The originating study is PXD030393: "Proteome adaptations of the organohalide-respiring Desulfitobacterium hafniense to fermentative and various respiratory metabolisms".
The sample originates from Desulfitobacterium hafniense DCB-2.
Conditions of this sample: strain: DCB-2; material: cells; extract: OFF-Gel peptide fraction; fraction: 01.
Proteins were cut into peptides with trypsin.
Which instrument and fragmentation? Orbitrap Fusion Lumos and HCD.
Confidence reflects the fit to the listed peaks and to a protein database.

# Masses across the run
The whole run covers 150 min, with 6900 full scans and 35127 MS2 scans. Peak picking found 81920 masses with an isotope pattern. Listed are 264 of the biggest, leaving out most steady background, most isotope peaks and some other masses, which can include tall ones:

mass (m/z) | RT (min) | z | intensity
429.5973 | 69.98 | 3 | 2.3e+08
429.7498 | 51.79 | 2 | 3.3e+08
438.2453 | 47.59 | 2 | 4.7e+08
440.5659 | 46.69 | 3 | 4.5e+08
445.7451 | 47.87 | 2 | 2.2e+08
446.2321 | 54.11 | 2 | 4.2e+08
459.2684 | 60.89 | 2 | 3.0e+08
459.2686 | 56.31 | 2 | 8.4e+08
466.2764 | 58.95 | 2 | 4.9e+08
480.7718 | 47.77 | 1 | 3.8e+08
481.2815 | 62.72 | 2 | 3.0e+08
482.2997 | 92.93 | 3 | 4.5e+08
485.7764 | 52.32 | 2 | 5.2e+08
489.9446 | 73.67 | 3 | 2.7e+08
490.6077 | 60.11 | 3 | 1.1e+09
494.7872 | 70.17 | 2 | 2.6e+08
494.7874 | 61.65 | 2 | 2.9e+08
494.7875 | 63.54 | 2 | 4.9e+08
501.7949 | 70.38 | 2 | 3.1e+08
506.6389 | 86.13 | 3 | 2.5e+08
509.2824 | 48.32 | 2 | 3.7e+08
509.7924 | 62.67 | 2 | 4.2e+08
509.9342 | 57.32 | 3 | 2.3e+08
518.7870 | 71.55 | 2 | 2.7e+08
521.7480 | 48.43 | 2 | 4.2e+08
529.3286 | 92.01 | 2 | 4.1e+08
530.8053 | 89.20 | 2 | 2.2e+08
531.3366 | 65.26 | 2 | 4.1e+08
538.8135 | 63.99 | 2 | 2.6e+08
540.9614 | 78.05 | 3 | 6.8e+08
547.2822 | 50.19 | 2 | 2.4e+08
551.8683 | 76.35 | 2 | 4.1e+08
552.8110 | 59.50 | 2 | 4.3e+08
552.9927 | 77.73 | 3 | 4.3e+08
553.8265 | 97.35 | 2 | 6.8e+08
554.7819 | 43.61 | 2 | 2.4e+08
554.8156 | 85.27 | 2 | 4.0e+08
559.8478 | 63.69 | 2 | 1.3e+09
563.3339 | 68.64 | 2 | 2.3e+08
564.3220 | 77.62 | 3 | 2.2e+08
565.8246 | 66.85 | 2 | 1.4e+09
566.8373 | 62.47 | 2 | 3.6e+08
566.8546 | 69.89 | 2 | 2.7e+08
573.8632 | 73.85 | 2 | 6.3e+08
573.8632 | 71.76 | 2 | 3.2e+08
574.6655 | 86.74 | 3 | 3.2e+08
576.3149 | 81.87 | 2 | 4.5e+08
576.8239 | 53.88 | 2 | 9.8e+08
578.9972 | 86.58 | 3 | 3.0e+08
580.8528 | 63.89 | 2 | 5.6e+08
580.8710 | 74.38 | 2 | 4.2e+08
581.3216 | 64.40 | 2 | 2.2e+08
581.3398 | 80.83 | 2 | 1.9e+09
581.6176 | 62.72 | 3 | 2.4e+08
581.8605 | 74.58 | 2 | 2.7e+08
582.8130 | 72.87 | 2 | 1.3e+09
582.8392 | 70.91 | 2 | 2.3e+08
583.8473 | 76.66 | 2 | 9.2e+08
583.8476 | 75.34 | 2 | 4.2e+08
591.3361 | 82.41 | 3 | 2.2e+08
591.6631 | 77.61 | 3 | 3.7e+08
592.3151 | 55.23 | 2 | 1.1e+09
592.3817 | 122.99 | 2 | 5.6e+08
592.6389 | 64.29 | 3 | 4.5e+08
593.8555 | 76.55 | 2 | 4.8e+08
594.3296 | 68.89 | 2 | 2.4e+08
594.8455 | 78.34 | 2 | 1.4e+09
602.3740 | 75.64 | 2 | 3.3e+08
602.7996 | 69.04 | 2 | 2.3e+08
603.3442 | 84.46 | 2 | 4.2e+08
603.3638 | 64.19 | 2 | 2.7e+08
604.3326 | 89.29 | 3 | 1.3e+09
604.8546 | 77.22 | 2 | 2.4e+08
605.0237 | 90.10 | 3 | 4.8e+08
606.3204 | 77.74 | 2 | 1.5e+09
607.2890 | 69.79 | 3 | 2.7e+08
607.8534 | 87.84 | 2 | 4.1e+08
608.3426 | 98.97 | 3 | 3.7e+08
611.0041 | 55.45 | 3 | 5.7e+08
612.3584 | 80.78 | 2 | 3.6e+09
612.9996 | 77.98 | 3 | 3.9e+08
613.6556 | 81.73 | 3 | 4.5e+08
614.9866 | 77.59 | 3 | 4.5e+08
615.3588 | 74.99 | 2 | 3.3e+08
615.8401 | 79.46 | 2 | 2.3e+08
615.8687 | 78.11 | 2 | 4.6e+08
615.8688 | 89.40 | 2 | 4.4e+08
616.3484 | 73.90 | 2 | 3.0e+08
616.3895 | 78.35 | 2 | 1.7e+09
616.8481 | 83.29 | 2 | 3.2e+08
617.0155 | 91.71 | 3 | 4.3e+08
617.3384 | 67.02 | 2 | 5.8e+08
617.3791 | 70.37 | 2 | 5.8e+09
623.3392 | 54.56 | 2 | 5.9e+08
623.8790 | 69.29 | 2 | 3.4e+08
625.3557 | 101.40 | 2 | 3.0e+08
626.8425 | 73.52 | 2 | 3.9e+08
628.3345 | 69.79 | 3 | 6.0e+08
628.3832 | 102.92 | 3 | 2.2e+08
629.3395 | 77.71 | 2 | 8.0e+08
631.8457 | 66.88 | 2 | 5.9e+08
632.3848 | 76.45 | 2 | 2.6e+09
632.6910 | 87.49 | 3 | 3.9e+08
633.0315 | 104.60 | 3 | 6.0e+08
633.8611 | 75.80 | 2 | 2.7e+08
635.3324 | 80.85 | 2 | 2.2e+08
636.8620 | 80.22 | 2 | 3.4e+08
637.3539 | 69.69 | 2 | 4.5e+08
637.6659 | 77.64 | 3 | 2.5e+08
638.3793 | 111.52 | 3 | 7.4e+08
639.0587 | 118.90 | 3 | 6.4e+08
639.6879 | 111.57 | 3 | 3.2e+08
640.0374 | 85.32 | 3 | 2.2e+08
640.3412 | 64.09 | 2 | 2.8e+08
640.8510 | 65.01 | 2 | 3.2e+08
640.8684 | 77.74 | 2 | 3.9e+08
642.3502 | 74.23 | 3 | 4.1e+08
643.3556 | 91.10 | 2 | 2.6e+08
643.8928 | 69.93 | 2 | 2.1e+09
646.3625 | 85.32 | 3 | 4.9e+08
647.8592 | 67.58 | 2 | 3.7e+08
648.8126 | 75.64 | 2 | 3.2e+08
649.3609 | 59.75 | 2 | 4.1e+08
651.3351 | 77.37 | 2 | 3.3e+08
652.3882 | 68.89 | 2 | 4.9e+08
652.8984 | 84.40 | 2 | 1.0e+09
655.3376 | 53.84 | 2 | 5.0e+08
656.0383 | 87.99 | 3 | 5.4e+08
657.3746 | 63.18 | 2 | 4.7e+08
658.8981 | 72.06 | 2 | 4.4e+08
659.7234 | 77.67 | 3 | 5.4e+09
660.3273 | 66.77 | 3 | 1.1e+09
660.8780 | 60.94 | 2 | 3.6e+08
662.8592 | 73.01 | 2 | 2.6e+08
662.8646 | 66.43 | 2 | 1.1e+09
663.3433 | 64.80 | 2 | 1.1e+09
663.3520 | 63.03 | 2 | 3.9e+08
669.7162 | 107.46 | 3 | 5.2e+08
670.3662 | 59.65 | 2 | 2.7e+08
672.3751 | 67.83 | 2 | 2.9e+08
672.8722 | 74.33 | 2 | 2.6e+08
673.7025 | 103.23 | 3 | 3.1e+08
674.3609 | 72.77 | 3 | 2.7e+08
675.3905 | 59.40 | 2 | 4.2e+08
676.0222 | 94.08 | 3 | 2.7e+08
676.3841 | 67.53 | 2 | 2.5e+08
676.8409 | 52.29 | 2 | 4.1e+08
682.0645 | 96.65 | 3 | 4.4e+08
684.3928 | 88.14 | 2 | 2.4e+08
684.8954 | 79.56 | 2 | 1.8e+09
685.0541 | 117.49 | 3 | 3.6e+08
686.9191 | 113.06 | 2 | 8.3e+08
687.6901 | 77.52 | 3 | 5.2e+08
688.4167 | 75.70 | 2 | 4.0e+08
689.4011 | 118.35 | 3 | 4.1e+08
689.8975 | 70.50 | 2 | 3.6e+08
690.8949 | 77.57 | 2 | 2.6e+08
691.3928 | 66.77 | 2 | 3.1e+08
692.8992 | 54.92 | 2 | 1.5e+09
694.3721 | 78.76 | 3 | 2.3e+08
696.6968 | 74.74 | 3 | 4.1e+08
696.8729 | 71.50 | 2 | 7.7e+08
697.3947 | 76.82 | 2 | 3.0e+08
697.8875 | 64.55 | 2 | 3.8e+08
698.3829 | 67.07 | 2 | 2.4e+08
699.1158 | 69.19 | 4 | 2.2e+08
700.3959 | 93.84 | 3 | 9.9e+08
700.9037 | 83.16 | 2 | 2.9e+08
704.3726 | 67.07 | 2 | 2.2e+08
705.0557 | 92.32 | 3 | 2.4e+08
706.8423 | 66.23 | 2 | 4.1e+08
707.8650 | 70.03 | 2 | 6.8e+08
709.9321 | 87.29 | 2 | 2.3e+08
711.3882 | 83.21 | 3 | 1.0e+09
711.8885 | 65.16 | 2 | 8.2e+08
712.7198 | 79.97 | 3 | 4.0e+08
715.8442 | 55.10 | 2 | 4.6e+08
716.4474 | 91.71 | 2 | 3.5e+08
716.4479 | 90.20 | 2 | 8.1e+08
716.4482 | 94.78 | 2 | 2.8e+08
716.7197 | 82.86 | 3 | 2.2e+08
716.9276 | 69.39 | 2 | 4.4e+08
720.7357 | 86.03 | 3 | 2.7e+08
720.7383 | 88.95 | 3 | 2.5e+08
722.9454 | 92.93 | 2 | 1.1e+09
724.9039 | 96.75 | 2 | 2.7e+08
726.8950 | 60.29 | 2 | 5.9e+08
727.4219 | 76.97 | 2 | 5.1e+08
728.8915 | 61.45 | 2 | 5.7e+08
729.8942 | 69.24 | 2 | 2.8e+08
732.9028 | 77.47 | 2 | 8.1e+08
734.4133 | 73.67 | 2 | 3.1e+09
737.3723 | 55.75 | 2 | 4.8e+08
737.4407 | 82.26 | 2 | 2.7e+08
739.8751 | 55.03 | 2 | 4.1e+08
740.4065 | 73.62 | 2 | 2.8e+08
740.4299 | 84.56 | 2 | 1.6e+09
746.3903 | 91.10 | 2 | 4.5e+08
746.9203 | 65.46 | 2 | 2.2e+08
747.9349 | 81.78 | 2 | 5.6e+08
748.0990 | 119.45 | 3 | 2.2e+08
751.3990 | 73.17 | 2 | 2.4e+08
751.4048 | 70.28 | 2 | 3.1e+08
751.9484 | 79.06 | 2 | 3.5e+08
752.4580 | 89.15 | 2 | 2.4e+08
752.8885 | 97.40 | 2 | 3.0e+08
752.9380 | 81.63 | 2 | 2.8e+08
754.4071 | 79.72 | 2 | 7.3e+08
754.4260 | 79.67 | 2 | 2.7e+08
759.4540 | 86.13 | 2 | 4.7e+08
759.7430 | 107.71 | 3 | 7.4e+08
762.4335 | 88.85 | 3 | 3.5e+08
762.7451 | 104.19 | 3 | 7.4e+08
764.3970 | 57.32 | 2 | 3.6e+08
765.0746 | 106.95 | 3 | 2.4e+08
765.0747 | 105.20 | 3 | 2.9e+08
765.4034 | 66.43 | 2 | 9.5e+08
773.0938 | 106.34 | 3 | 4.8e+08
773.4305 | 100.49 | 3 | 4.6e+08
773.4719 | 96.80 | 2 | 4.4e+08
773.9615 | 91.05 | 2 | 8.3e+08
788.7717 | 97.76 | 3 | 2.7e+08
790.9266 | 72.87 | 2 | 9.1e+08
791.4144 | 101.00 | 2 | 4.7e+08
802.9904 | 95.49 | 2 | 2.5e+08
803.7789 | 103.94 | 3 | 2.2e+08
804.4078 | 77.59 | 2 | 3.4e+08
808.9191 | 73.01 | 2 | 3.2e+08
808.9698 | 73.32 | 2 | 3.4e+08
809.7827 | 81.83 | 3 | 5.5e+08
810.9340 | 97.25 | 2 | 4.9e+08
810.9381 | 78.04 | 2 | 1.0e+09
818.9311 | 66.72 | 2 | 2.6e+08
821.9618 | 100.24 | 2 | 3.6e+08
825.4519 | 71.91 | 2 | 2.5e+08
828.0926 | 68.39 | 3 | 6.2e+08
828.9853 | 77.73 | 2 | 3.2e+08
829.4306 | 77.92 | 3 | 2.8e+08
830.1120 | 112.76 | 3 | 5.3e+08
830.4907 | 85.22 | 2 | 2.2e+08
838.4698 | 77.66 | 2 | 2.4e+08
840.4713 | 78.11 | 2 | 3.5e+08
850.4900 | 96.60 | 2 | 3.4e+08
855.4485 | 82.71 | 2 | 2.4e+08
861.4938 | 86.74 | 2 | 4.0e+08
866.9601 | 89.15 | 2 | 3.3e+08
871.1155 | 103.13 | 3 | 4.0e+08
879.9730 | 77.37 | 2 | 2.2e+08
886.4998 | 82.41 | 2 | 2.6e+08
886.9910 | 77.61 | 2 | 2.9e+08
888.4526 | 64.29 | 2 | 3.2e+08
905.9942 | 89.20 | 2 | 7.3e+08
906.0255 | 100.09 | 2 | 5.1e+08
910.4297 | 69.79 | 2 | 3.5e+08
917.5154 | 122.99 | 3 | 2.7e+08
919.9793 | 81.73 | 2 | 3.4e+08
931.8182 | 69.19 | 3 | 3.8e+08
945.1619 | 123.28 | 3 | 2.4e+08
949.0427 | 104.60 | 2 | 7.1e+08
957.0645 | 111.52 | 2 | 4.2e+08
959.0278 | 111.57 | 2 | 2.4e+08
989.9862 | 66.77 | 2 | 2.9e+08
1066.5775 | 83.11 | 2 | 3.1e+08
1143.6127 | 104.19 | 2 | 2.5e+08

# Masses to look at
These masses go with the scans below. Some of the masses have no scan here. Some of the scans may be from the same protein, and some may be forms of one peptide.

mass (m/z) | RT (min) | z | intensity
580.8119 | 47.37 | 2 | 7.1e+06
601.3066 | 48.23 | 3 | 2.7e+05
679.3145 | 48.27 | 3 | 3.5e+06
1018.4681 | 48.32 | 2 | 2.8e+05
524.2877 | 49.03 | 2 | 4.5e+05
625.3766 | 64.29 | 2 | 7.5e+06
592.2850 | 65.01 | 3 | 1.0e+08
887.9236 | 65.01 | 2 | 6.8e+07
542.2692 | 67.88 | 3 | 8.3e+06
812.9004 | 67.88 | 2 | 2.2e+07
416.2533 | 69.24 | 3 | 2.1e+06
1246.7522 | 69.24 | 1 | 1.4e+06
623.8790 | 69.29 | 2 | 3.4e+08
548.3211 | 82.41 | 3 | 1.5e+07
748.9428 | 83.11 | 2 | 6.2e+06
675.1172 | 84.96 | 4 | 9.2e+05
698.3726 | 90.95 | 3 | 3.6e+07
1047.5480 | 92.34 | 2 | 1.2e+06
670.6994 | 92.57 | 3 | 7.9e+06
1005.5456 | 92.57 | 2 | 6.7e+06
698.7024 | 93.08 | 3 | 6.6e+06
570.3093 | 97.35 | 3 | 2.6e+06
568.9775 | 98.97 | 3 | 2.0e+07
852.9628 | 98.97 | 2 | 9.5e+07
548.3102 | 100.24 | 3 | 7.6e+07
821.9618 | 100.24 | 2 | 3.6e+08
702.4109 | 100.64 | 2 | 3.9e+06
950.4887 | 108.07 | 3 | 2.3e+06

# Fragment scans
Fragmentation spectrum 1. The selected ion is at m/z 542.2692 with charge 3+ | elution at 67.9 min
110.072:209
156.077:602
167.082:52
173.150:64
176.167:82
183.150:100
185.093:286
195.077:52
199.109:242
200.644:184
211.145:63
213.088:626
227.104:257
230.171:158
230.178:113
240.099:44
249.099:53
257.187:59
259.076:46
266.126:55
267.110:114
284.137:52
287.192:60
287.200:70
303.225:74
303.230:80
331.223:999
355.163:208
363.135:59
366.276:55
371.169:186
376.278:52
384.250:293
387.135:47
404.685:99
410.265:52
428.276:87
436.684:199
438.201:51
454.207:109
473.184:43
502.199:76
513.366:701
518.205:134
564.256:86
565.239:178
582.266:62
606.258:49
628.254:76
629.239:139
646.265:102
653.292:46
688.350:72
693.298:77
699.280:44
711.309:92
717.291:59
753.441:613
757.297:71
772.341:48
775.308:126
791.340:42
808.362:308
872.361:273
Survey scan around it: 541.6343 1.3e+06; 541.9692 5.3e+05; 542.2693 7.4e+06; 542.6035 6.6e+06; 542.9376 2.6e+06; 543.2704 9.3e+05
Candidate: [TMT6plex]-TPIPDPEQM[Oxidation]SQH
Reliability: confident, 99%
Source protein: 3-chloro-4-hydroxyphenylacetate reductive dehalogenase (cprA, P81594)
Ions assigned: immonium H = 110.072, y1 = 156.077, int PI-CO = 183.150, int PD-CO = 185.093, int PE-CO = 199.109, int PI = 211.145, int PD = 213.088, int PE = 227.104, intact tag = 230.171, y2-H2O = 266.126, y2-NH3 = 267.110, y2 = 284.137, a1 = 303.225, b1 = 331.223, int PEQ = 355.163, int QM[Oxidation]S = 363.135, y3 = 371.169, y7-CH4SO^2+ = 404.685, b2-H2O = 410.265, b2 = 428.276, y7^2+ = 436.684, y4-CH4SO = 454.207, int PEQM[Oxidation] = 502.199, a3 = 513.366, y4 = 518.205, y5-CH4SO = 582.266, y5-H2O = 628.254, y5-NH3 = 629.239, y5 = 646.265, y6-CH4SO = 711.309, int PEQM[Oxidation]SQ = 717.291, b5 = 753.441, y6-H2O = 757.297, y6 = 775.308, y7-CH4SO = 808.362, y7 = 872.361

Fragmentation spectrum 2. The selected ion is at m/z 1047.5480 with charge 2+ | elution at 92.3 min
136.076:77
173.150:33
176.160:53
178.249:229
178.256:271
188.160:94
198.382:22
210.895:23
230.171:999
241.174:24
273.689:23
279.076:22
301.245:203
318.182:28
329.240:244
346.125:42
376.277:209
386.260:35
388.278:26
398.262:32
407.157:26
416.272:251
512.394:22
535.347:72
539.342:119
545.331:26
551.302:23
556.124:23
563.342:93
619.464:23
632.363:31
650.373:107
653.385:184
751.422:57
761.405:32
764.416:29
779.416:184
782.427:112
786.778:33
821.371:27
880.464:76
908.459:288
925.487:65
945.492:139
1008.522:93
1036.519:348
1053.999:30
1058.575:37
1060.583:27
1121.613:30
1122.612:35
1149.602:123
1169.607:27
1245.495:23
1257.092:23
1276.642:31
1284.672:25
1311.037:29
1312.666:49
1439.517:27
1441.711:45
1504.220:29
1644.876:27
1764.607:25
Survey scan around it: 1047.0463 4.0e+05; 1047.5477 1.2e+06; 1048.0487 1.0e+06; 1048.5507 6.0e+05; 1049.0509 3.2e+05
Candidate: [TMT6plex]-VSFSEEQLYQ[Deamidated]NYK[TMT6plex]
Reliability: confident, 99%
Source protein: Large ribosomal subunit protein uL1 (rplA, B8G1V1)
Ions assigned: immonium Y = 136.076, intact tag = 230.171, a1 = 301.245, b1 = 329.240, int SEE = 346.125, y1 = 376.277, a2 = 388.278, b2-H2O = 398.262, int YQ[Deamidated]N = 407.157, b2 = 416.272, a3 = 535.347, y2 = 539.342, b3-H2O = 545.331, b3 = 563.342, b4-H2O = 632.363, b4 = 650.373, y3 = 653.385, a5 = 751.422, b5-H2O = 761.405, y4-H2O = 764.416, b5 = 779.416, y4 = 782.427, a6 = 880.464, b6 = 908.459, y5 = 945.492, a7 = 1008.522, b7 = 1036.519, y6 = 1058.575, a8 = 1121.613, a8 isotope = 1122.612, b8 = 1149.602, y7-NH3 = 1169.607, a9 = 1284.672, b9 = 1312.666, b10 = 1441.711

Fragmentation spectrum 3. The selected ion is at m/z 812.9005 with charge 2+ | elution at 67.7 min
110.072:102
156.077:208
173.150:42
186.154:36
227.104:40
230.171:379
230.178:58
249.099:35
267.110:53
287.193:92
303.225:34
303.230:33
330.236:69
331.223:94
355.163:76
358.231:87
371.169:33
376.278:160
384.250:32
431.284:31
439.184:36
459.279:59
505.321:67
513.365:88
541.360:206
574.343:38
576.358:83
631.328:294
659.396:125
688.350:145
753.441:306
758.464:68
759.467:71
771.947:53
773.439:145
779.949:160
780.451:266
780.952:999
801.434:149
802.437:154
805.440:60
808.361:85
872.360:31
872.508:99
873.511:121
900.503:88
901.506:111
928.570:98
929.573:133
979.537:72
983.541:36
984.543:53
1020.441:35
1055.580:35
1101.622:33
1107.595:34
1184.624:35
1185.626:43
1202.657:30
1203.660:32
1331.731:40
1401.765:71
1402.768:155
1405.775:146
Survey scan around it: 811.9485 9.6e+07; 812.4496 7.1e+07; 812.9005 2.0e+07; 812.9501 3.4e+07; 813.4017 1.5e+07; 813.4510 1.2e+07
Same neutral mass as scan 1, in a different charge state and at about the same time. Recurring here: scan 1's b1, b5, y1, y3 and y7.
Candidate: [TMT6plex]-TPIPDPEQM[Oxidation]SQH
Reliability: confident, 99%
Source protein: 3-chloro-4-hydroxyphenylacetate reductive dehalogenase (cprA, P81594)
Ions assigned: immonium H = 110.072, y1 = 156.077, intact tag = 230.171, y2-NH3 = 267.110, a1 = 303.225, b1 = 331.223, y3 = 371.169, a3 = 513.365, b3 = 541.360, b5 = 753.441, y7-CH4SO = 808.361, y7 = 872.360, b7 = 979.537, y9-CH4SO = 1020.441, b8 = 1107.595

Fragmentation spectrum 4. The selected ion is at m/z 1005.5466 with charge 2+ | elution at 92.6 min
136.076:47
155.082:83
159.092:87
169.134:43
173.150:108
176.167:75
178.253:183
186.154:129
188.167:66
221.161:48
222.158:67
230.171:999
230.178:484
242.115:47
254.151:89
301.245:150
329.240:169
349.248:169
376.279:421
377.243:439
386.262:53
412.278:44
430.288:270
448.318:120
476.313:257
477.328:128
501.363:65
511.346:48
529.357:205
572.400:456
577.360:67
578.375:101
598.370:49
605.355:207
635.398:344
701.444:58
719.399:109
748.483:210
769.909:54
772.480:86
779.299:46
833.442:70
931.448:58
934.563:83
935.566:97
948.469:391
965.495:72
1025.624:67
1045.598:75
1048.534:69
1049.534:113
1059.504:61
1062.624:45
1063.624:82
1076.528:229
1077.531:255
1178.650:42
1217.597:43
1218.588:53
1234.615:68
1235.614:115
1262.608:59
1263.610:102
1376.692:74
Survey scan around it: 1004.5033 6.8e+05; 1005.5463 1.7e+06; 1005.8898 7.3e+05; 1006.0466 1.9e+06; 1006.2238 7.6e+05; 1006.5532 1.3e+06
Candidate: [TMT6plex]-FVENNDQWLGTTK[TMT6plex]
Reliability: confident, 99%
Source protein: 3-chloro-4-hydroxyphenylacetate reductive dehalogenase (cprA, P81594)
Ions assigned: immonium W = 159.092, intact tag = 230.171, a1 = 349.248, y1 = 376.279, b1 = 377.243, a2 = 448.318, b2 = 476.313, y2 = 477.328, a3 = 577.360, y3 = 578.375, b3 = 605.355, y4 = 635.398, b4 = 719.399, y5 = 748.483, b5 = 833.442, b6-NH3 = 931.448, y6 = 934.563, y6 isotope = 935.566, b6 = 948.469, y7-NH3 = 1045.598, a7 = 1048.534, b7-NH3 = 1059.504, y7 = 1062.624, b7 = 1076.528, b7 isotope = 1077.531, a8 = 1234.615, b8 = 1262.608

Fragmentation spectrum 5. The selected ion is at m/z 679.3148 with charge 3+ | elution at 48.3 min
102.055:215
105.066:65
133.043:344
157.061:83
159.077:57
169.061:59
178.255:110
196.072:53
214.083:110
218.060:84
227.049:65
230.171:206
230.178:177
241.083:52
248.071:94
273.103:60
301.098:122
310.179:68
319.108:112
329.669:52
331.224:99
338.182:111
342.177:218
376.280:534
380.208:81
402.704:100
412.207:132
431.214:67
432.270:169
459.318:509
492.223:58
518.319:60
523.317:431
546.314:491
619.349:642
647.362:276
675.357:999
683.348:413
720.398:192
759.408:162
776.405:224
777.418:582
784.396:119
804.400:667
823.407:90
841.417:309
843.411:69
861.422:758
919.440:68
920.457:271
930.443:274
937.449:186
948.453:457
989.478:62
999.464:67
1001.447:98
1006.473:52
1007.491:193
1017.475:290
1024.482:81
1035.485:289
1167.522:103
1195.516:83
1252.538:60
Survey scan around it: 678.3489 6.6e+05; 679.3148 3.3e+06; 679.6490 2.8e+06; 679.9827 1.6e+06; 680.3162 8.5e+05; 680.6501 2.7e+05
Candidate: [TMT6plex]-TTNEEGSSC[Carbamidomethyl]GTC[Carbamidomethyl]M[Oxidation]K[TMT6plex]
Reliability: confident, 99%
Source protein: 3-chloro-4-hydroxyphenylacetate reductive dehalogenase (cprA, P81594)
Ions assigned: immonium E = 102.055, immonium C(cam) = 133.043, int GT = 159.077, int C[Carbamidomethyl]G = 218.060, intact tag = 230.171, int SC[Carbamidomethyl] = 248.071, int C[Carbamidomethyl]GT-H2O = 301.098, y3-CH4SO^2+ = 310.179, int C[Carbamidomethyl]GT = 319.108, b1 = 331.224, y3^2+ = 342.177, y1 = 376.280, y5-H2O^2+ = 412.207, b2 = 432.270, y2-CH4SO = 459.318, y6-H2O^2+ = 492.223, a3 = 518.319, y2 = 523.317, b3 = 546.314, y3-CH4SO = 619.349, a4 = 647.362, b4 = 675.357, y3 = 683.348, y4-CH4SO = 720.398, a5 = 776.405, y5-CH4SO = 777.418, y4 = 784.396, b5 = 804.400, y5-H2O = 823.407, y5 = 841.417, b6-H2O = 843.411, b6 = 861.422, a7 = 920.457, b7-H2O = 930.443, y6-CH4SO = 937.449, b7 = 948.453, y6 = 1001.447, a8 = 1007.491, b8-H2O = 1017.475, y7-CH4SO = 1024.482, b8 = 1035.485, a9 = 1167.522, b9 = 1195.516, b10 = 1252.538

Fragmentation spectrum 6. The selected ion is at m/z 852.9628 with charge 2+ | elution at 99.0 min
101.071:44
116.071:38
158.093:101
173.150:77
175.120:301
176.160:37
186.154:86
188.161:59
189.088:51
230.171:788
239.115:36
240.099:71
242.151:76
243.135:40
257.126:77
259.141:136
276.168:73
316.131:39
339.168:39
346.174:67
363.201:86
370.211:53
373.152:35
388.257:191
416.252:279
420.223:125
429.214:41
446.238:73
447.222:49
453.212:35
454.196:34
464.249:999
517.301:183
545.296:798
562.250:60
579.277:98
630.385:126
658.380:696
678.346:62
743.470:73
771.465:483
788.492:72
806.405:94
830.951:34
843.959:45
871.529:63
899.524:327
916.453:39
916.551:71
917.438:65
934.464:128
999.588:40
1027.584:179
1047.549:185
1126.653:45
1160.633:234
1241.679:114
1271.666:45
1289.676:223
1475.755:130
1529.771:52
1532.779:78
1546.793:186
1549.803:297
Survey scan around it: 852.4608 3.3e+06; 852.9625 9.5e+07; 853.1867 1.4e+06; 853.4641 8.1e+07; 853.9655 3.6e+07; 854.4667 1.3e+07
Candidate: [TMT6plex]-WELLQQVDTSTR
Reliability: confident, 99%
Source protein: Keratin, type II cytoskeletal 1 (KRT1, P04264, Homo sapiens) (or a close relative), a common contaminant
Ions assigned: immonium Q = 101.071, y1-NH3 = 158.093, y1 = 175.120, int TS = 189.088, intact tag = 230.171, int LQ = 242.151, int EL = 243.135, int QQ = 257.126, y2-NH3 = 259.141, y2 = 276.168, y3-NH3 = 346.174, y3 = 363.201, int LQQ = 370.211, a1 = 388.257, b1 = 416.252, y4-H2O = 446.238, y4-NH3 = 447.222, y4 = 464.249, a2 = 517.301, b2 = 545.296, y5-NH3 = 562.250, y5 = 579.277, a3 = 630.385, b3 = 658.380, y6 = 678.346, a4 = 743.470, b4 = 771.465, y7 = 806.405, precursor-H2O^2+ = 843.959, a5 = 871.529, b5 = 899.524, y8-H2O = 916.453, y8-NH3 = 917.438, y8 = 934.464, a6 = 999.588, b6 = 1027.584, y9 = 1047.549, b7 = 1126.653, y10 = 1160.633, b8 = 1241.679, y11-H2O = 1271.666, y11 = 1289.676

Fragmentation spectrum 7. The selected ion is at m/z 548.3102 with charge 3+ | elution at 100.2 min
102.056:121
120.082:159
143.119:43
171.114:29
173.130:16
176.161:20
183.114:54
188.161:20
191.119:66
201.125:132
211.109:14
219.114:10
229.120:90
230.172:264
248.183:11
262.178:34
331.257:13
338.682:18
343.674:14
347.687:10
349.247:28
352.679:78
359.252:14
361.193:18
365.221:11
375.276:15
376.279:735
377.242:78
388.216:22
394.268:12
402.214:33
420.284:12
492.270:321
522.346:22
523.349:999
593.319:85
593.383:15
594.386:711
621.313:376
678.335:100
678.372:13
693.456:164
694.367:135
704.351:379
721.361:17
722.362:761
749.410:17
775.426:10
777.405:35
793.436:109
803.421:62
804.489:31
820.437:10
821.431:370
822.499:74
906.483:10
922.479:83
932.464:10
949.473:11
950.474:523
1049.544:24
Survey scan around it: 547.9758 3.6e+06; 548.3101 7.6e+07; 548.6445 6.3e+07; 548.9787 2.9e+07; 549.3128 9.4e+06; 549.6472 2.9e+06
Candidate: [TMT6plex]-FDETVEVAFK[TMT6plex]
Reliability: confident, 99%
Source protein: Large ribosomal subunit protein uL1 (rplA, B8G1V1)
Ions assigned: immonium E = 102.056, immonium F = 120.082, int VA-CO = 143.119, int VA = 171.114, int TV-CO = 173.130, int TV-H2O = 183.114, int AF-CO = 191.119, int TV = 201.125, int VE-H2O = 211.109, int AF = 219.114, int VE = 229.120, intact tag = 230.172, y2^2+ = 262.178, a1 = 349.247, y1-NH3 = 359.252, y1 = 376.279, b1 = 377.242, b2 = 492.270, y2 = 523.349, a3 = 593.319, y3 = 594.386, b3 = 621.313, y4 = 693.456, a4 = 694.367, b4-H2O = 704.351, b4 = 722.362, a5 = 793.436, b5-H2O = 803.421, y5-H2O = 804.489, b5 = 821.431, y5 = 822.499, a6 = 922.479, b6-H2O = 932.464, b6 = 950.474, b7 = 1049.544

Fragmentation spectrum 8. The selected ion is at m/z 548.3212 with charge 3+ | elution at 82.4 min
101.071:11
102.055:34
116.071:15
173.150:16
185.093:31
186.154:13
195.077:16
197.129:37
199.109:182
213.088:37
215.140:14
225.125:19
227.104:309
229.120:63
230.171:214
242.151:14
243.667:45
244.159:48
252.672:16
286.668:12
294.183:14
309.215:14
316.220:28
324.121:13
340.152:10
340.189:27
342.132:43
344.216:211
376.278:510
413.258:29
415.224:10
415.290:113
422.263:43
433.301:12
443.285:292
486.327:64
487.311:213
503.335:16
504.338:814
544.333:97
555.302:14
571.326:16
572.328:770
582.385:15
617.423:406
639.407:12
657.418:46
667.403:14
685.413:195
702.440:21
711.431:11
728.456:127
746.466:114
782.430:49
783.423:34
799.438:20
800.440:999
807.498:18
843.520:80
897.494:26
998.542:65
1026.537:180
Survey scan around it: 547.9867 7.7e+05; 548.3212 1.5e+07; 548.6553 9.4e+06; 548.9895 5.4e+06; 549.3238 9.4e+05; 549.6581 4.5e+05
Candidate: [TMT6plex]-NVEIDPEIQK[TMT6plex]
Reliability: confident, 98%
Source protein: Keratin, type II cytoskeletal 1 (KRT1, P04264, Homo sapiens) (or a close relative), a common contaminant
Ions assigned: immonium Q = 101.071, immonium E = 102.055, int DP-CO = 185.093, int PE-CO = 199.109, int DP = 213.088, int PE = 227.104, int VE = 229.120, intact tag = 230.171, int IQ = 242.151, y2-NH3^2+ = 244.159, y2^2+ = 252.672, y3^2+ = 309.215, a1 = 316.220, int DPE-H2O = 324.121, int PEI = 340.189, int DPE = 342.132, b1 = 344.216, y1 = 376.278, y5-H2O^2+ = 413.258, a2 = 415.290, y5^2+ = 422.263, b2 = 443.285, y2-H2O = 486.327, y2-NH3 = 487.311, y2 = 504.338, a3 = 544.333, b3-NH3 = 555.302, b3 = 572.328, y3 = 617.423, a4 = 657.418, b4-H2O = 667.403, b4 = 685.413, y4-H2O = 728.456, y4 = 746.466, b5-H2O = 782.430, b5 = 800.440, y5 = 843.520, b6 = 897.494, a7 = 998.542, b7 = 1026.537

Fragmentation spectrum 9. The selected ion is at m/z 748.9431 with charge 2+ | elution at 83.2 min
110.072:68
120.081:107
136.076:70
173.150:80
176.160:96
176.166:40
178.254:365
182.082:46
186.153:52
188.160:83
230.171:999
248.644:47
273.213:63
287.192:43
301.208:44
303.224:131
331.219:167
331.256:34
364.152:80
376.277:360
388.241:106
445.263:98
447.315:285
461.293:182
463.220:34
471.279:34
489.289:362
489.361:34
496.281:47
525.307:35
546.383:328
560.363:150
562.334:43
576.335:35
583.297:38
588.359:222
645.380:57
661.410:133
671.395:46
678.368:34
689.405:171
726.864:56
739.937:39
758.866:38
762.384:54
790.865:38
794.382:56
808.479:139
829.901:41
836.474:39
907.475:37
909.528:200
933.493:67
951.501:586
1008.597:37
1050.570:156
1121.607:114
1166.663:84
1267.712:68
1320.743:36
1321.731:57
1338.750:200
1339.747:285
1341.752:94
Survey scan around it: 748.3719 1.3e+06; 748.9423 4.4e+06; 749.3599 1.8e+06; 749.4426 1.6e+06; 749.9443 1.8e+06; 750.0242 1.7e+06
Candidate: [TMT6plex]-TGTVTFDVAK[TMT6plex]
Reliability: confident, 99%
Source protein: Large ribosomal subunit protein uL1 (rplA, B8G1V1)
Ions assigned: immonium F = 120.081, intact tag = 230.171, a1 = 303.224, b1 = 331.219, int TFD = 364.152, y1 = 376.277, b2 = 388.241, y2 = 447.315, a3 = 461.293, int VTFD = 463.220, b3-H2O = 471.279, b3 = 489.289, y3 = 546.383, a4 = 560.363, b4 = 588.359, y4 = 661.410, b5-H2O = 671.395, b5 = 689.405, precursor-H2O^2+ = 739.937, y5 = 808.479, b6 = 836.474, y6 = 909.528, b7-H2O = 933.493, b7 = 951.501, y7 = 1008.597, b8 = 1050.570, b9 = 1121.607, y9 = 1166.663

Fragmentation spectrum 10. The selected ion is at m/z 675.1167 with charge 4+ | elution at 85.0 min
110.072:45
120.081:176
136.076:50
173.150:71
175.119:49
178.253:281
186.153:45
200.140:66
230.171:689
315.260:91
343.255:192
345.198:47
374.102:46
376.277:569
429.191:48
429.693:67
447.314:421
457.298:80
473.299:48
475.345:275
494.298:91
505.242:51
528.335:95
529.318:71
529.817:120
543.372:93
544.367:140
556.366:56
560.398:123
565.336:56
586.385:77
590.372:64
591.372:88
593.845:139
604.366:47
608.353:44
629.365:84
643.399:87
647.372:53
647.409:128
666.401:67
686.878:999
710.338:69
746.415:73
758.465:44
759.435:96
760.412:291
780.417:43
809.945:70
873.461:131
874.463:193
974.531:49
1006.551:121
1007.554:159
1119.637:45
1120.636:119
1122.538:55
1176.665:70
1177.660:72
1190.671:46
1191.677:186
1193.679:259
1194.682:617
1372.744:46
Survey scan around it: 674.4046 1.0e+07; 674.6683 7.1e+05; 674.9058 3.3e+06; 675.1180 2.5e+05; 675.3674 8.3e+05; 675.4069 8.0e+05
Candidate: [TMT6plex]-AK[TMT6plex]EAEAAGADFVGAEDM[Oxidation]IAK[TMT6plex]
Reliability: confident, 99%
Source protein: Large ribosomal subunit protein uL1 (rplA, B8G1V1)
Ions assigned: immonium F = 120.081, intact tag = 230.171, y1 = 376.277, y2 = 447.314, b5^2+ = 494.298, b6^2+ = 529.817, y3-NH3 = 543.372, y3 = 560.398, b7^2+ = 565.336, b8^2+ = 593.845, b9^2+ = 629.365, b10^2+ = 686.878, y5-CH4SO = 758.465, b11^2+ = 760.412, b12^2+ = 809.945, b10 = 1372.744

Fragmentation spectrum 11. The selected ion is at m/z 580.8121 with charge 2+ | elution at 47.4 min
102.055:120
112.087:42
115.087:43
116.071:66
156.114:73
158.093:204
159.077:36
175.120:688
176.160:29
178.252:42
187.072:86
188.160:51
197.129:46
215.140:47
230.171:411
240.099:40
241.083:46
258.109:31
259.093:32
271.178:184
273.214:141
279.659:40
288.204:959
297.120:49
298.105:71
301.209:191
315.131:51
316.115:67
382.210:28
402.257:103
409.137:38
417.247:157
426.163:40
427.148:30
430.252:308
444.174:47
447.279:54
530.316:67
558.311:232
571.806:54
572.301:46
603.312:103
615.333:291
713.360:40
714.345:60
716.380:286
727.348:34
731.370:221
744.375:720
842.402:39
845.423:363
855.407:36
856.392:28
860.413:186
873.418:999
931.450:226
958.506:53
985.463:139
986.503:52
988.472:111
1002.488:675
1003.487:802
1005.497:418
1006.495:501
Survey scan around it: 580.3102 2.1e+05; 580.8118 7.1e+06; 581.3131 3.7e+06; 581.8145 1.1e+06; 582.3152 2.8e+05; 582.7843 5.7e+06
Candidate: [TMT6plex]-AEQGEEIR
Reliability: confident, 99%
Source protein: Segregation and condensation protein A (scpA, B8FPL1)
Ions assigned: immonium E = 102.055, immonium R-NH3 = 112.087, y1-NH3 = 158.093, int GE-CO = 159.077, y1 = 175.120, int GE = 187.072, intact tag = 230.171, int EQ-H2O = 240.099, int EE-H2O = 241.083, int EQ = 258.109, int EE = 259.093, y2-NH3 = 271.178, a1 = 273.214, y2 = 288.204, int EQG-H2O = 297.120, int GEE-H2O = 298.105, b1 = 301.209, int EQG = 315.131, int GEE = 316.115, a2 = 402.257, y3 = 417.247, b2 = 430.252, int EQGE = 444.174, a3 = 530.316, b3 = 558.311, precursor-H2O^2+ = 571.806, precursor-NH3^2+ = 572.301, y5 = 603.312, b4 = 615.333, y6-H2O = 713.360, y6-NH3 = 714.345, a5 = 716.380, b5-NH3 = 727.348, y6 = 731.370, b5 = 744.375, y7-H2O = 842.402, a6 = 845.423, b6-H2O = 855.407, b6-NH3 = 856.392, y7 = 860.413, b6 = 873.418, a7 = 958.506, b7 = 986.503

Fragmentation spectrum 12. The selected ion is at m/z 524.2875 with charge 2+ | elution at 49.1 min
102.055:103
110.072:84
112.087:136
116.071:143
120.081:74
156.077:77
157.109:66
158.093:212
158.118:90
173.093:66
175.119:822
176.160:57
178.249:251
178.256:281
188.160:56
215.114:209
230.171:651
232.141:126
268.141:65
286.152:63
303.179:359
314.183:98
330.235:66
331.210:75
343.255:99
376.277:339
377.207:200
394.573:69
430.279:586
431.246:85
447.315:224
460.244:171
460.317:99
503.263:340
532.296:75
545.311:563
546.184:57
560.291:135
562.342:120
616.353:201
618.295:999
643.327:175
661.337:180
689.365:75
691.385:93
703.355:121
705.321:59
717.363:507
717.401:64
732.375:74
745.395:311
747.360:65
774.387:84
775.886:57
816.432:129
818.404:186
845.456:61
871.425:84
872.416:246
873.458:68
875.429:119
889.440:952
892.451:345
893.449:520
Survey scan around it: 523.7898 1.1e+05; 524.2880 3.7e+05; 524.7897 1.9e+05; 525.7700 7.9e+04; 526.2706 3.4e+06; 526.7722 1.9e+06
Candidate: [TMT6plex]-ISDAEQR
Reliability: confident, 98%
Source protein: Keratin, type II cytoskeletal 1 (KRT1, P04264, Homo sapiens) (or a close relative), a common contaminant
Ions assigned: immonium E = 102.055, immonium R-NH3 = 112.087, y1-H2O = 157.109, y1-NH3 = 158.093, y1 = 175.119, intact tag = 230.171, y2-NH3 = 286.152, y2 = 303.179, b1 = 343.255, b2 = 430.279, y4 = 503.263, b3 = 545.311, b4 = 616.353, y5 = 618.295, y6 = 705.321, a5 = 717.401, b5 = 745.395, a6 = 845.456, b6 = 873.458

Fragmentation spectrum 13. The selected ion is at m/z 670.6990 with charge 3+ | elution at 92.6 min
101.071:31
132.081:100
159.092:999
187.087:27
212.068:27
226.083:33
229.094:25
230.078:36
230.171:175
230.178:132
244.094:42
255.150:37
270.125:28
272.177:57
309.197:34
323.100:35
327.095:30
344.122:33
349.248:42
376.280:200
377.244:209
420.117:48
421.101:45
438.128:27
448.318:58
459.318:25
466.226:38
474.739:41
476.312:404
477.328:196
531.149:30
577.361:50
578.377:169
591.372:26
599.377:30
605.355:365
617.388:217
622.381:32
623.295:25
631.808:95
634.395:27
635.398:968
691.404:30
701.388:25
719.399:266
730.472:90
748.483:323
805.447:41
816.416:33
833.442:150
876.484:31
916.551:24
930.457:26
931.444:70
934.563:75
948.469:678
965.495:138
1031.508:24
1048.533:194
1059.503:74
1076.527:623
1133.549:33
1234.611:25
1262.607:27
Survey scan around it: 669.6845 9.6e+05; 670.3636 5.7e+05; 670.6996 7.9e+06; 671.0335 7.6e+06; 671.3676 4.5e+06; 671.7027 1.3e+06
The same neutral mass as scan 4, in a different charge state and at about the same time. Shared peaks include that scan's b7, b8, y1, y2, y3, y4, y5 and y6.
Candidate: [TMT6plex]-FVENNDQWLGTTK[TMT6plex]
Reliability: confident, 99%
Source protein: 3-chloro-4-hydroxyphenylacetate reductive dehalogenase (cprA, P81594)
Ions assigned: immonium Q = 101.071, immonium W = 159.092, int EN-H2O = 226.083, int NN = 229.094, int ND = 230.078, intact tag = 230.171, int EN = 244.094, y4-H2O^2+ = 309.197, int NND = 344.122, a1 = 349.248, y1 = 376.280, b1 = 377.244, a2 = 448.318, y2-H2O = 459.318, b2 = 476.312, y2 = 477.328, a3 = 577.361, y3 = 578.377, b3 = 605.355, y4-H2O = 617.388, y4 = 635.398, a4 = 691.404, b4-H2O = 701.388, b4 = 719.399, y5-H2O = 730.472, y5 = 748.483, a5 = 805.447, b5-NH3 = 816.416, b5 = 833.442, y6-H2O = 916.551, b6-H2O = 930.457, b6-NH3 = 931.444, y6 = 934.563, b6 = 948.469, a7 = 1048.533, b7-NH3 = 1059.503, b7 = 1076.527, a8 = 1234.611, b8 = 1262.607

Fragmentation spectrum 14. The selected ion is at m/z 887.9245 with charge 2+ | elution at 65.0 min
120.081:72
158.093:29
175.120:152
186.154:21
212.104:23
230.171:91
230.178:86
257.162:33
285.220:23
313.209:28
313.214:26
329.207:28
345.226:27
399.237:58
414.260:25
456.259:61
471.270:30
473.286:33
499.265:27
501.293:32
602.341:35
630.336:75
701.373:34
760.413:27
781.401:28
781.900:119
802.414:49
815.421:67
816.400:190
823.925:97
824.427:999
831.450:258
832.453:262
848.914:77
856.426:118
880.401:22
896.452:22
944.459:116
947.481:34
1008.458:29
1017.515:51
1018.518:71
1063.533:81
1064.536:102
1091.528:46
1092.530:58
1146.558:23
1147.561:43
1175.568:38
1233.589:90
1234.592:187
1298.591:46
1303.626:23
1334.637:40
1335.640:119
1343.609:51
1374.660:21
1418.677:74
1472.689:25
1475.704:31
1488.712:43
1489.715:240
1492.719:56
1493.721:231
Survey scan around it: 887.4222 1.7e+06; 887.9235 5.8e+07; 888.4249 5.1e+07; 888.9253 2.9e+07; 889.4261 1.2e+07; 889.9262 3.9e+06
Candidate: [TMT6plex]-M[Oxidation]TSEADAGFM[Oxidation]QAVR
Reliability: fairly confident, 90%
Source protein: 3-chloro-4-hydroxyphenylacetate reductive dehalogenase (cprA, P81594)
Ions assigned: immonium F = 120.081, y1-NH3 = 158.093, y1 = 175.120, intact tag = 230.171, y2-NH3 = 257.162, y3 = 345.226, b2-CH4SO = 414.260, y4-NH3 = 456.259, y4 = 473.286, b3-CH4SO = 501.293, b4-CH4SO = 630.336, b5-CH4SO = 701.373, y7-CH4SO = 760.413, b6-CH4SO = 816.400, y8-CH4SO = 831.450, y8-CH4SO isotope = 832.453, b6 = 880.401, b8-CH4SO = 944.459, b8 = 1008.458, y10-CH4SO = 1017.515, b9-CH4SO = 1091.528, b9-CH4SO isotope = 1092.530, y11-CH4SO = 1146.558, y12-CH4SO = 1233.589, y13-CH4SO = 1334.637

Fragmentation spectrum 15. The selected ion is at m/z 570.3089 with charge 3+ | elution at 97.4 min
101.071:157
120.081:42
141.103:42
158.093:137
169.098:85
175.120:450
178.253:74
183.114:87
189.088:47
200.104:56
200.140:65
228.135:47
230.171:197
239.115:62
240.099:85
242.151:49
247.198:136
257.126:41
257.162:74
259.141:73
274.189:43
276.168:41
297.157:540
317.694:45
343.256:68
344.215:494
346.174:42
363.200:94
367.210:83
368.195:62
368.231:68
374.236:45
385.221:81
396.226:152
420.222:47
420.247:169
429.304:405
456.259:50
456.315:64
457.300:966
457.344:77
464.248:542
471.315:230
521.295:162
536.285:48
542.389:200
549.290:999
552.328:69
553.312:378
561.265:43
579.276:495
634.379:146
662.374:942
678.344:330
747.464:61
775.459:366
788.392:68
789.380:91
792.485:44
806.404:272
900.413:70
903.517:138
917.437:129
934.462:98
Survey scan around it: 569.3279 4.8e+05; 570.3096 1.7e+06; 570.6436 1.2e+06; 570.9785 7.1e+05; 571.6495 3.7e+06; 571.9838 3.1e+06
Compared with scan 6, this peptide measures about 3.99 Da heavier. Recurring here: scan 6's y1, y2, y3, y4, y5, y6, y7 and y8. Moved by the same mass: that scan's b1 to 420.247, b2 to 549.290, b3 to 662.374, b4 to 775.459, b5 to 903.517.
Candidate: [TMT6plex]-W[Trp->Kynurenin]ELLQQVDTSTR
Reliability: fairly confident, 90%
Source protein: Keratin, type II cytoskeletal 1 (KRT1, P04264, Homo sapiens) (or a close relative), a common contaminant
Ions assigned: immonium Q = 101.071, y1-NH3 = 158.093, y1 = 175.120, int TS = 189.088, int QV-CO = 200.140, int QV = 228.135, intact tag = 230.171, int LQ = 242.151, int QQ = 257.126, y2-NH3 = 259.141, y2 = 276.168, y3-NH3 = 346.174, y3 = 363.200, b1 = 420.247, y4 = 464.248, a2 = 521.295, b2 = 549.290, y5-H2O = 561.265, y5 = 579.276, a3 = 634.379, b3 = 662.374, y6 = 678.344, a4 = 747.464, b4 = 775.459, y7-H2O = 788.392, y7-NH3 = 789.380, y7 = 806.404, b5 = 903.517, y8-NH3 = 917.437, y8 = 934.462

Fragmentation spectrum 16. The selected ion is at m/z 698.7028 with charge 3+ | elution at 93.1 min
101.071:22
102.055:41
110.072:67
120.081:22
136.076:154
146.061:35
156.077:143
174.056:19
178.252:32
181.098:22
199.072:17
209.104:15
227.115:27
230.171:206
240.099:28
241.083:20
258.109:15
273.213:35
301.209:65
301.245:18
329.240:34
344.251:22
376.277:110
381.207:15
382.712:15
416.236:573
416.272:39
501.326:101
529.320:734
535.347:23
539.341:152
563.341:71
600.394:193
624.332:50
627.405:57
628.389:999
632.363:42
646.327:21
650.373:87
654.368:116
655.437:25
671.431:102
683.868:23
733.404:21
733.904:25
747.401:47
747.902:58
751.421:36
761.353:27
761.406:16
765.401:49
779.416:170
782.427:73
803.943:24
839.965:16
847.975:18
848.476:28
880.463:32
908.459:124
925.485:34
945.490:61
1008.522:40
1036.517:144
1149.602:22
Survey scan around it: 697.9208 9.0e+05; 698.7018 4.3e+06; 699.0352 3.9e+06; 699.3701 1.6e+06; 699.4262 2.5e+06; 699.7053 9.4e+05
Same neutral mass as scan 2, at another charge. A modification may sit on another residue here, which would move the fragments between the two sites. Recurring here: scan 2's b5, b6, b7, b8, y1, y2, y4 and y5.
Candidate: [TMT6plex]-VSFSEEQLYQN[Deamidated]YK[TMT6plex]
Reliability: confident, 99%
Source protein: Large ribosomal subunit protein uL1 (rplA, B8G1V1)
Ions assigned: immonium Q = 101.071, immonium E = 102.055, immonium F = 120.081, immonium Y = 136.076, intact tag = 230.171, a1 = 301.245, b1 = 329.240, y1 = 376.277, b2 = 416.272, a3 = 535.347, y2 = 539.341, b3 = 563.341, b4-H2O = 632.363, b4 = 650.373, y3 = 654.368, a5 = 751.421, b5-H2O = 761.406, y4-NH3 = 765.401, b5 = 779.416, y4 = 782.427, a6 = 880.463, b6 = 908.459, y5 = 945.490, a7 = 1008.522, b7 = 1036.517, b8 = 1149.602

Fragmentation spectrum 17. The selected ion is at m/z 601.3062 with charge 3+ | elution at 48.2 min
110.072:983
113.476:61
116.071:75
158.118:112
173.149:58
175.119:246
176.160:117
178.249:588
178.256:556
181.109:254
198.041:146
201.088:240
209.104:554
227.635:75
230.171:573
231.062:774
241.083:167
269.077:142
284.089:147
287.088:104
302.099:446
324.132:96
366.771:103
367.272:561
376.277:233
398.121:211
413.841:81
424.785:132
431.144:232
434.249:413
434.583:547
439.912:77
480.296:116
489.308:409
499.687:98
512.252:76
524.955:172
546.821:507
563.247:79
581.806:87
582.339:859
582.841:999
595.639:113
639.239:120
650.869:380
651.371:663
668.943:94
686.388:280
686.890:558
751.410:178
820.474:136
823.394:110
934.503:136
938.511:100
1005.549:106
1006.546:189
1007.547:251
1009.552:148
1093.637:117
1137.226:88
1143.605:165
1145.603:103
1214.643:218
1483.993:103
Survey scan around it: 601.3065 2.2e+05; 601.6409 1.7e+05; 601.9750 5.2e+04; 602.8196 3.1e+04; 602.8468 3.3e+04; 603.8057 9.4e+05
Candidate: unassigned

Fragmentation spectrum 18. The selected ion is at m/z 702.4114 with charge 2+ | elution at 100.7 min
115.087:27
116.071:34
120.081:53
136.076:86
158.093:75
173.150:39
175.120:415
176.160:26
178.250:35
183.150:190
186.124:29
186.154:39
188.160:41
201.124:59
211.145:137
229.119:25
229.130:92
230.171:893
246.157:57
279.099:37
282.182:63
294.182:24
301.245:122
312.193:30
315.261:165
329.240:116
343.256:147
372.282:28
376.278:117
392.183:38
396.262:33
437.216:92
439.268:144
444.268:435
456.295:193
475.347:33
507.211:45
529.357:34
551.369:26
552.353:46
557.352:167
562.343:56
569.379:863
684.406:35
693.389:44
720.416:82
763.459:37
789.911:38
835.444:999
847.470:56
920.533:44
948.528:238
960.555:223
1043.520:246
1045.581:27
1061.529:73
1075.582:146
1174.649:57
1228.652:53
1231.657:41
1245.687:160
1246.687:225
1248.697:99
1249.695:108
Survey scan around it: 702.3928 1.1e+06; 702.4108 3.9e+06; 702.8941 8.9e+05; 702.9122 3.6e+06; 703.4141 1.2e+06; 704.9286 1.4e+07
Candidate: [TMT6plex]-VDIYDIPIAR
Reliability: confident, 99%
Source protein: Segregation and condensation protein A (scpA, B8FPL1)
Ions assigned: immonium Y = 136.076, y1-NH3 = 158.093, y1 = 175.120, int IP-CO = 183.150, int DI-CO = 201.124, int IP = 211.145, int DI = 229.119, y2-NH3 = 229.130, intact tag = 230.171, y2 = 246.157, int YD = 279.099, int PIA = 282.182, a1 = 301.245, b1 = 329.240, int DIY = 392.183, y4-NH3 = 439.268, b2 = 444.268, y4 = 456.295, int DIYD = 507.211, a3 = 529.357, y5-NH3 = 552.353, b3 = 557.352, y5 = 569.379, y6 = 684.406, b4 = 720.416, b5 = 835.444, y7 = 847.470, a6 = 920.533, b6 = 948.528, y8 = 960.555, b7 = 1045.581, y9 = 1075.582

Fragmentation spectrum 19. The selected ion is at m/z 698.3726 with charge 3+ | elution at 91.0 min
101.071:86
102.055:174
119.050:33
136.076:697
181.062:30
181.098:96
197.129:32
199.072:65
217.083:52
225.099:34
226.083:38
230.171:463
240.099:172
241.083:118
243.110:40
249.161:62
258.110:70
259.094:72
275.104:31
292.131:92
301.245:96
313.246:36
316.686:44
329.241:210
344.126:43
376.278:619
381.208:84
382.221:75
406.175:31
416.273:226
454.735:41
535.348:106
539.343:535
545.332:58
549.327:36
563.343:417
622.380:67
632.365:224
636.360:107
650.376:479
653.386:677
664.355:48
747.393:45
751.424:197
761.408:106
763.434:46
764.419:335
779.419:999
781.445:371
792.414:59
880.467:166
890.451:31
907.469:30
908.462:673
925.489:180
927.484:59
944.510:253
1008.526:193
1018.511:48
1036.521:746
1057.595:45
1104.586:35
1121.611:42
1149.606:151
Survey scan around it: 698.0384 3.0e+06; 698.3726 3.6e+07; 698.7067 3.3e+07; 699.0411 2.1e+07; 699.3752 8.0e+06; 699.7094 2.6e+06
Relative to scan 2, this peptide measures about 0.99 Da lighter. The peaks in common include scan 2's b4, b5, b6, b7, b8, y1, y2 and y3. Moved by the same mass: scan 2's y4 to 781.445, y5 to 944.510, y6 to 1057.595.
Candidate: [TMT6plex]-VSFSEEQLYQNYK[TMT6plex]
Reliability: confident, 99%
Source protein: Large ribosomal subunit protein uL1 (rplA, B8G1V1)
Ions assigned: immonium Q = 101.071, immonium E = 102.055, immonium Y = 136.076, int SE-H2O = 199.072, int SE = 217.083, intact tag = 230.171, int EQ-H2O = 240.099, int EE-H2O = 241.083, int QN = 243.110, int EQ = 258.110, int EE = 259.094, int YQ = 292.131, a1 = 301.245, b1 = 329.241, y1 = 376.278, int YQN = 406.175, b2 = 416.273, a3 = 535.348, y2 = 539.343, b3-H2O = 545.332, b3 = 563.343, a4 = 622.380, b4-H2O = 632.365, y3-NH3 = 636.360, b4 = 650.376, y3 = 653.386, a5 = 751.424, b5-H2O = 761.408, y4-H2O = 763.434, y4-NH3 = 764.419, b5 = 779.419, y4 = 781.445, a6 = 880.467, b6-H2O = 890.451, b6 = 908.462, y5-NH3 = 927.484, y5 = 944.510, a7 = 1008.526, b7-H2O = 1018.511, b7 = 1036.521, y6 = 1057.595, a8 = 1121.611, b8 = 1149.606

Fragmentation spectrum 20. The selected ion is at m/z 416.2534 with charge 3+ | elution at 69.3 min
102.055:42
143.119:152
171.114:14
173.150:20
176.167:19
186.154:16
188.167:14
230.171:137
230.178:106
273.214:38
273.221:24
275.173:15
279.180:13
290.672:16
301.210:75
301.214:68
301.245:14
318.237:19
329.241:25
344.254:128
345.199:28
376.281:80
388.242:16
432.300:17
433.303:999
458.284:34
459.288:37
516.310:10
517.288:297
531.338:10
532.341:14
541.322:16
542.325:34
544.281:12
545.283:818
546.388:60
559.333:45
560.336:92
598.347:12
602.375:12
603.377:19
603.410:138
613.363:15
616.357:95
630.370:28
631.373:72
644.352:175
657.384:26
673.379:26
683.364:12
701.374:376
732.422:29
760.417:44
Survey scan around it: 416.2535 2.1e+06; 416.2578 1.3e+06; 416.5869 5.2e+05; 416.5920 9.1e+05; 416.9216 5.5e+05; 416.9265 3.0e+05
Candidate: [TMT6plex]-ADEVGIGK[TMT6plex]
Reliability: confident, 99%
Source protein: 3-chloro-4-hydroxyphenylacetate reductive dehalogenase (cprA, P81594)
Ions assigned: immonium E = 102.055, int GI-CO = 143.119, int GI = 171.114, intact tag = 230.171, a1 = 273.214, b1 = 301.210, y1 = 376.281, a2 = 388.242, y2 = 433.303, a3 = 517.288, b3 = 545.283, y3 = 546.388, y4 = 603.410, a4 = 616.357, b4 = 644.352, a5 = 673.379, b5-H2O = 683.364, b5 = 701.374

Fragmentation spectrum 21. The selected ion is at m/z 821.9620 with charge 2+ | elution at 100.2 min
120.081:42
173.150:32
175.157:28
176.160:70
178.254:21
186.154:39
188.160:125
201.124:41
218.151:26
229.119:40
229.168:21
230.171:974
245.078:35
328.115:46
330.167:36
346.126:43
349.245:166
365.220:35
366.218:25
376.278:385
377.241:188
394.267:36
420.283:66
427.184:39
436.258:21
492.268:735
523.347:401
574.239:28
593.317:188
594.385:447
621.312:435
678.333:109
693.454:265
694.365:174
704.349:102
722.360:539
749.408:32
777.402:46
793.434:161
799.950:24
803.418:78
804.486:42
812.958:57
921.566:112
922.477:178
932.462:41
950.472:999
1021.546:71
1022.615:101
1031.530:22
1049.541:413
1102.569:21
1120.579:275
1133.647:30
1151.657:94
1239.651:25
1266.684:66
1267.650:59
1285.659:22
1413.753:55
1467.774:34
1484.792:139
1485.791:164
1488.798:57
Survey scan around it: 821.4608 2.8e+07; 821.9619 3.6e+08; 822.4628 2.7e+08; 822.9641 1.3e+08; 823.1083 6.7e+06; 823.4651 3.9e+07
Same neutral mass as scan 7, at another charge and at about the same time. The peaks in common include scan 7's b3, b4, b6, b7, y1, y2, y3 and y4.
Candidate: [TMT6plex]-FDETVEVAFK[TMT6plex]
Reliability: confident, 99%
Source protein: Large ribosomal subunit protein uL1 (rplA, B8G1V1)
Ions assigned: immonium F = 120.081, int TV = 201.124, int VE = 229.119, intact tag = 230.171, int DE = 245.078, int DET-H2O = 328.115, int ETV = 330.167, int DET = 346.126, a1 = 349.245, y1 = 376.278, b1 = 377.241, b2 = 492.268, y2 = 523.347, a3 = 593.317, y3 = 594.385, b3 = 621.312, y4 = 693.454, a4 = 694.365, b4-H2O = 704.349, b4 = 722.360, b5-H2O = 803.418, y5-H2O = 804.486, precursor-H2O^2+ = 812.958, y6 = 921.566, a6 = 922.477, b6-H2O = 932.462, b6 = 950.472, a7 = 1021.546, y7 = 1022.615, b7-H2O = 1031.530, b7 = 1049.541, b8-H2O = 1102.569, b8 = 1120.579, y8-H2O = 1133.647, y8 = 1151.657, a9 = 1239.651, y9 = 1266.684, b9 = 1267.650

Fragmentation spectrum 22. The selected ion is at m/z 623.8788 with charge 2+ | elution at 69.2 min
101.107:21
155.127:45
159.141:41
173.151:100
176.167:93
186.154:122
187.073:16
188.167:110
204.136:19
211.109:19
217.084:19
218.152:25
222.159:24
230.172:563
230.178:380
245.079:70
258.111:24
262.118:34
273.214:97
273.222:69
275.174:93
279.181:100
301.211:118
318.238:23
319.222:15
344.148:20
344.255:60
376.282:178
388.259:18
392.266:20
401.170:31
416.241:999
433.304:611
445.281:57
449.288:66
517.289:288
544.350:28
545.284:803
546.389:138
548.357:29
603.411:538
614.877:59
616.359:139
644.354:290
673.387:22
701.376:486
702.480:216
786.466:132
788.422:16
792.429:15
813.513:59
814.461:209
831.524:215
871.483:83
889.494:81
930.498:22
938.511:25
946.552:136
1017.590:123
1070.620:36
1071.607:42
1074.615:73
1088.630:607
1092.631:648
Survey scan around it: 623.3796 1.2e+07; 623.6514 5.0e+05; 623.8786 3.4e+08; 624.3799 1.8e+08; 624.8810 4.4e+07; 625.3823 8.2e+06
The same neutral mass as scan 20, in a different charge state and at about the same time. Recurring here: scan 20's b1, b3, b4, b5, y1, y2, y3 and y4.
Candidate: [TMT6plex]-ADEVGIGK[TMT6plex]
Reliability: confident, 99%
Source protein: 3-chloro-4-hydroxyphenylacetate reductive dehalogenase (cprA, P81594)
Ions assigned: int DE-CO = 217.084, intact tag = 230.172, int DE = 245.079, a1 = 273.214, b1 = 301.211, int DEV = 344.148, y1 = 376.282, int DEVG = 401.170, b2 = 416.241, y2 = 433.304, a3 = 517.289, b3 = 545.284, y3 = 546.389, y4 = 603.411, precursor-H2O^2+ = 614.877, a4 = 616.359, b4 = 644.354, b5 = 701.376, y5 = 702.480, a6 = 786.466, y6-H2O = 813.513, b6 = 814.461, y6 = 831.524, b7 = 871.483, y7 = 946.552

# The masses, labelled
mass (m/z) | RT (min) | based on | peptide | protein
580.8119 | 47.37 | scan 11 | [TMT6plex]-AEQGEEIR | scpA
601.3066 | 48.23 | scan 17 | unknown | -
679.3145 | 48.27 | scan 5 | [TMT6plex]-TTNEEGSSC[Carbamidomethyl]GTC[Carbamidomethyl]M[Oxidation]K[TMT6plex] | cprA
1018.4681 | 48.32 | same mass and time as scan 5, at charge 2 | [TMT6plex]-TTNEEGSSC[Carbamidomethyl]GTC[Carbamidomethyl]M[Oxidation]K[TMT6plex] | cprA
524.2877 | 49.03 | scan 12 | [TMT6plex]-ISDAEQR | KRT1 of Homo sapiens (or a close relative), a contaminant
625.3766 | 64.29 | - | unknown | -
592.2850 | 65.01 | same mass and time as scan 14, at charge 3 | [TMT6plex]-M[Oxidation]TSEADAGFM[Oxidation]QAVR | cprA
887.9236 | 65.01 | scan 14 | [TMT6plex]-M[Oxidation]TSEADAGFM[Oxidation]QAVR | cprA
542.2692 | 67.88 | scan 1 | [TMT6plex]-TPIPDPEQM[Oxidation]SQH | cprA
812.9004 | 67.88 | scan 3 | [TMT6plex]-TPIPDPEQM[Oxidation]SQH | cprA
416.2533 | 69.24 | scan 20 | [TMT6plex]-ADEVGIGK[TMT6plex] | cprA
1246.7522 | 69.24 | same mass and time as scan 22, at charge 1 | [TMT6plex]-ADEVGIGK[TMT6plex] | cprA
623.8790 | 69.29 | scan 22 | [TMT6plex]-ADEVGIGK[TMT6plex] | cprA
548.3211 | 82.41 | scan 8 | [TMT6plex]-NVEIDPEIQK[TMT6plex] | KRT1 of Homo sapiens (or a close relative), a contaminant
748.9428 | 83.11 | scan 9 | [TMT6plex]-TGTVTFDVAK[TMT6plex] | rplA
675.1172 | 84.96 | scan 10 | [TMT6plex]-AK[TMT6plex]EAEAAGADFVGAEDM[Oxidation]IAK[TMT6plex] | rplA
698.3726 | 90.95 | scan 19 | [TMT6plex]-VSFSEEQLYQNYK[TMT6plex] | rplA
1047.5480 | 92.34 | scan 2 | [TMT6plex]-VSFSEEQLYQ[Deamidated]NYK[TMT6plex] | rplA
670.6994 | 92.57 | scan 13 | [TMT6plex]-FVENNDQWLGTTK[TMT6plex] | cprA
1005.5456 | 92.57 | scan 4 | [TMT6plex]-FVENNDQWLGTTK[TMT6plex] | cprA
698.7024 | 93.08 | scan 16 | [TMT6plex]-VSFSEEQLYQN[Deamidated]YK[TMT6plex] | rplA
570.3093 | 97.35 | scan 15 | [TMT6plex]-W[Trp->Kynurenin]ELLQQVDTSTR | KRT1 of Homo sapiens (or a close relative), a contaminant
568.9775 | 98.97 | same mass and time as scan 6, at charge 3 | [TMT6plex]-WELLQQVDTSTR | KRT1 of Homo sapiens (or a close relative), a contaminant
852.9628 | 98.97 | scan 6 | [TMT6plex]-WELLQQVDTSTR | KRT1 of Homo sapiens (or a close relative), a contaminant
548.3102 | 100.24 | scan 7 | [TMT6plex]-FDETVEVAFK[TMT6plex] | rplA
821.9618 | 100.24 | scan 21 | [TMT6plex]-FDETVEVAFK[TMT6plex] | rplA
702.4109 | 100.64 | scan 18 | [TMT6plex]-VDIYDIPIAR | scpA
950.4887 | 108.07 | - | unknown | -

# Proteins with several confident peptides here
- Scans 1, 3, 4, 5, 13, 14, 20 and 22: 5 peptides of 3-chloro-4-hydroxyphenylacetate reductive dehalogenase (cprA, P81594). These scans cover residues 72-84, 91-104, 150-161, 171-178 and 372-385 of its 445 residues.
- Scans 2, 7, 9, 10, 16, 19 and 21: 4 peptides of Large ribosomal subunit protein uL1 (rplA, B8G1V1). These scans cover residues 38-47, 84-103, 142-151 and 178-190 of its 230 residues.
- Scans 6, 8, 12 and 15: 3 peptides of Keratin, type II cytoskeletal 1 (KRT1, P04264, Homo sapiens), a common contaminant. These scans cover residues 166-175, 212-223 and 426-432 of its 644 residues.
- Scans 11 and 18: 2 peptides of Segregation and condensation protein A (scpA, B8FPL1). These scans cover residues 38-47 and 171-178 of its 261 residues.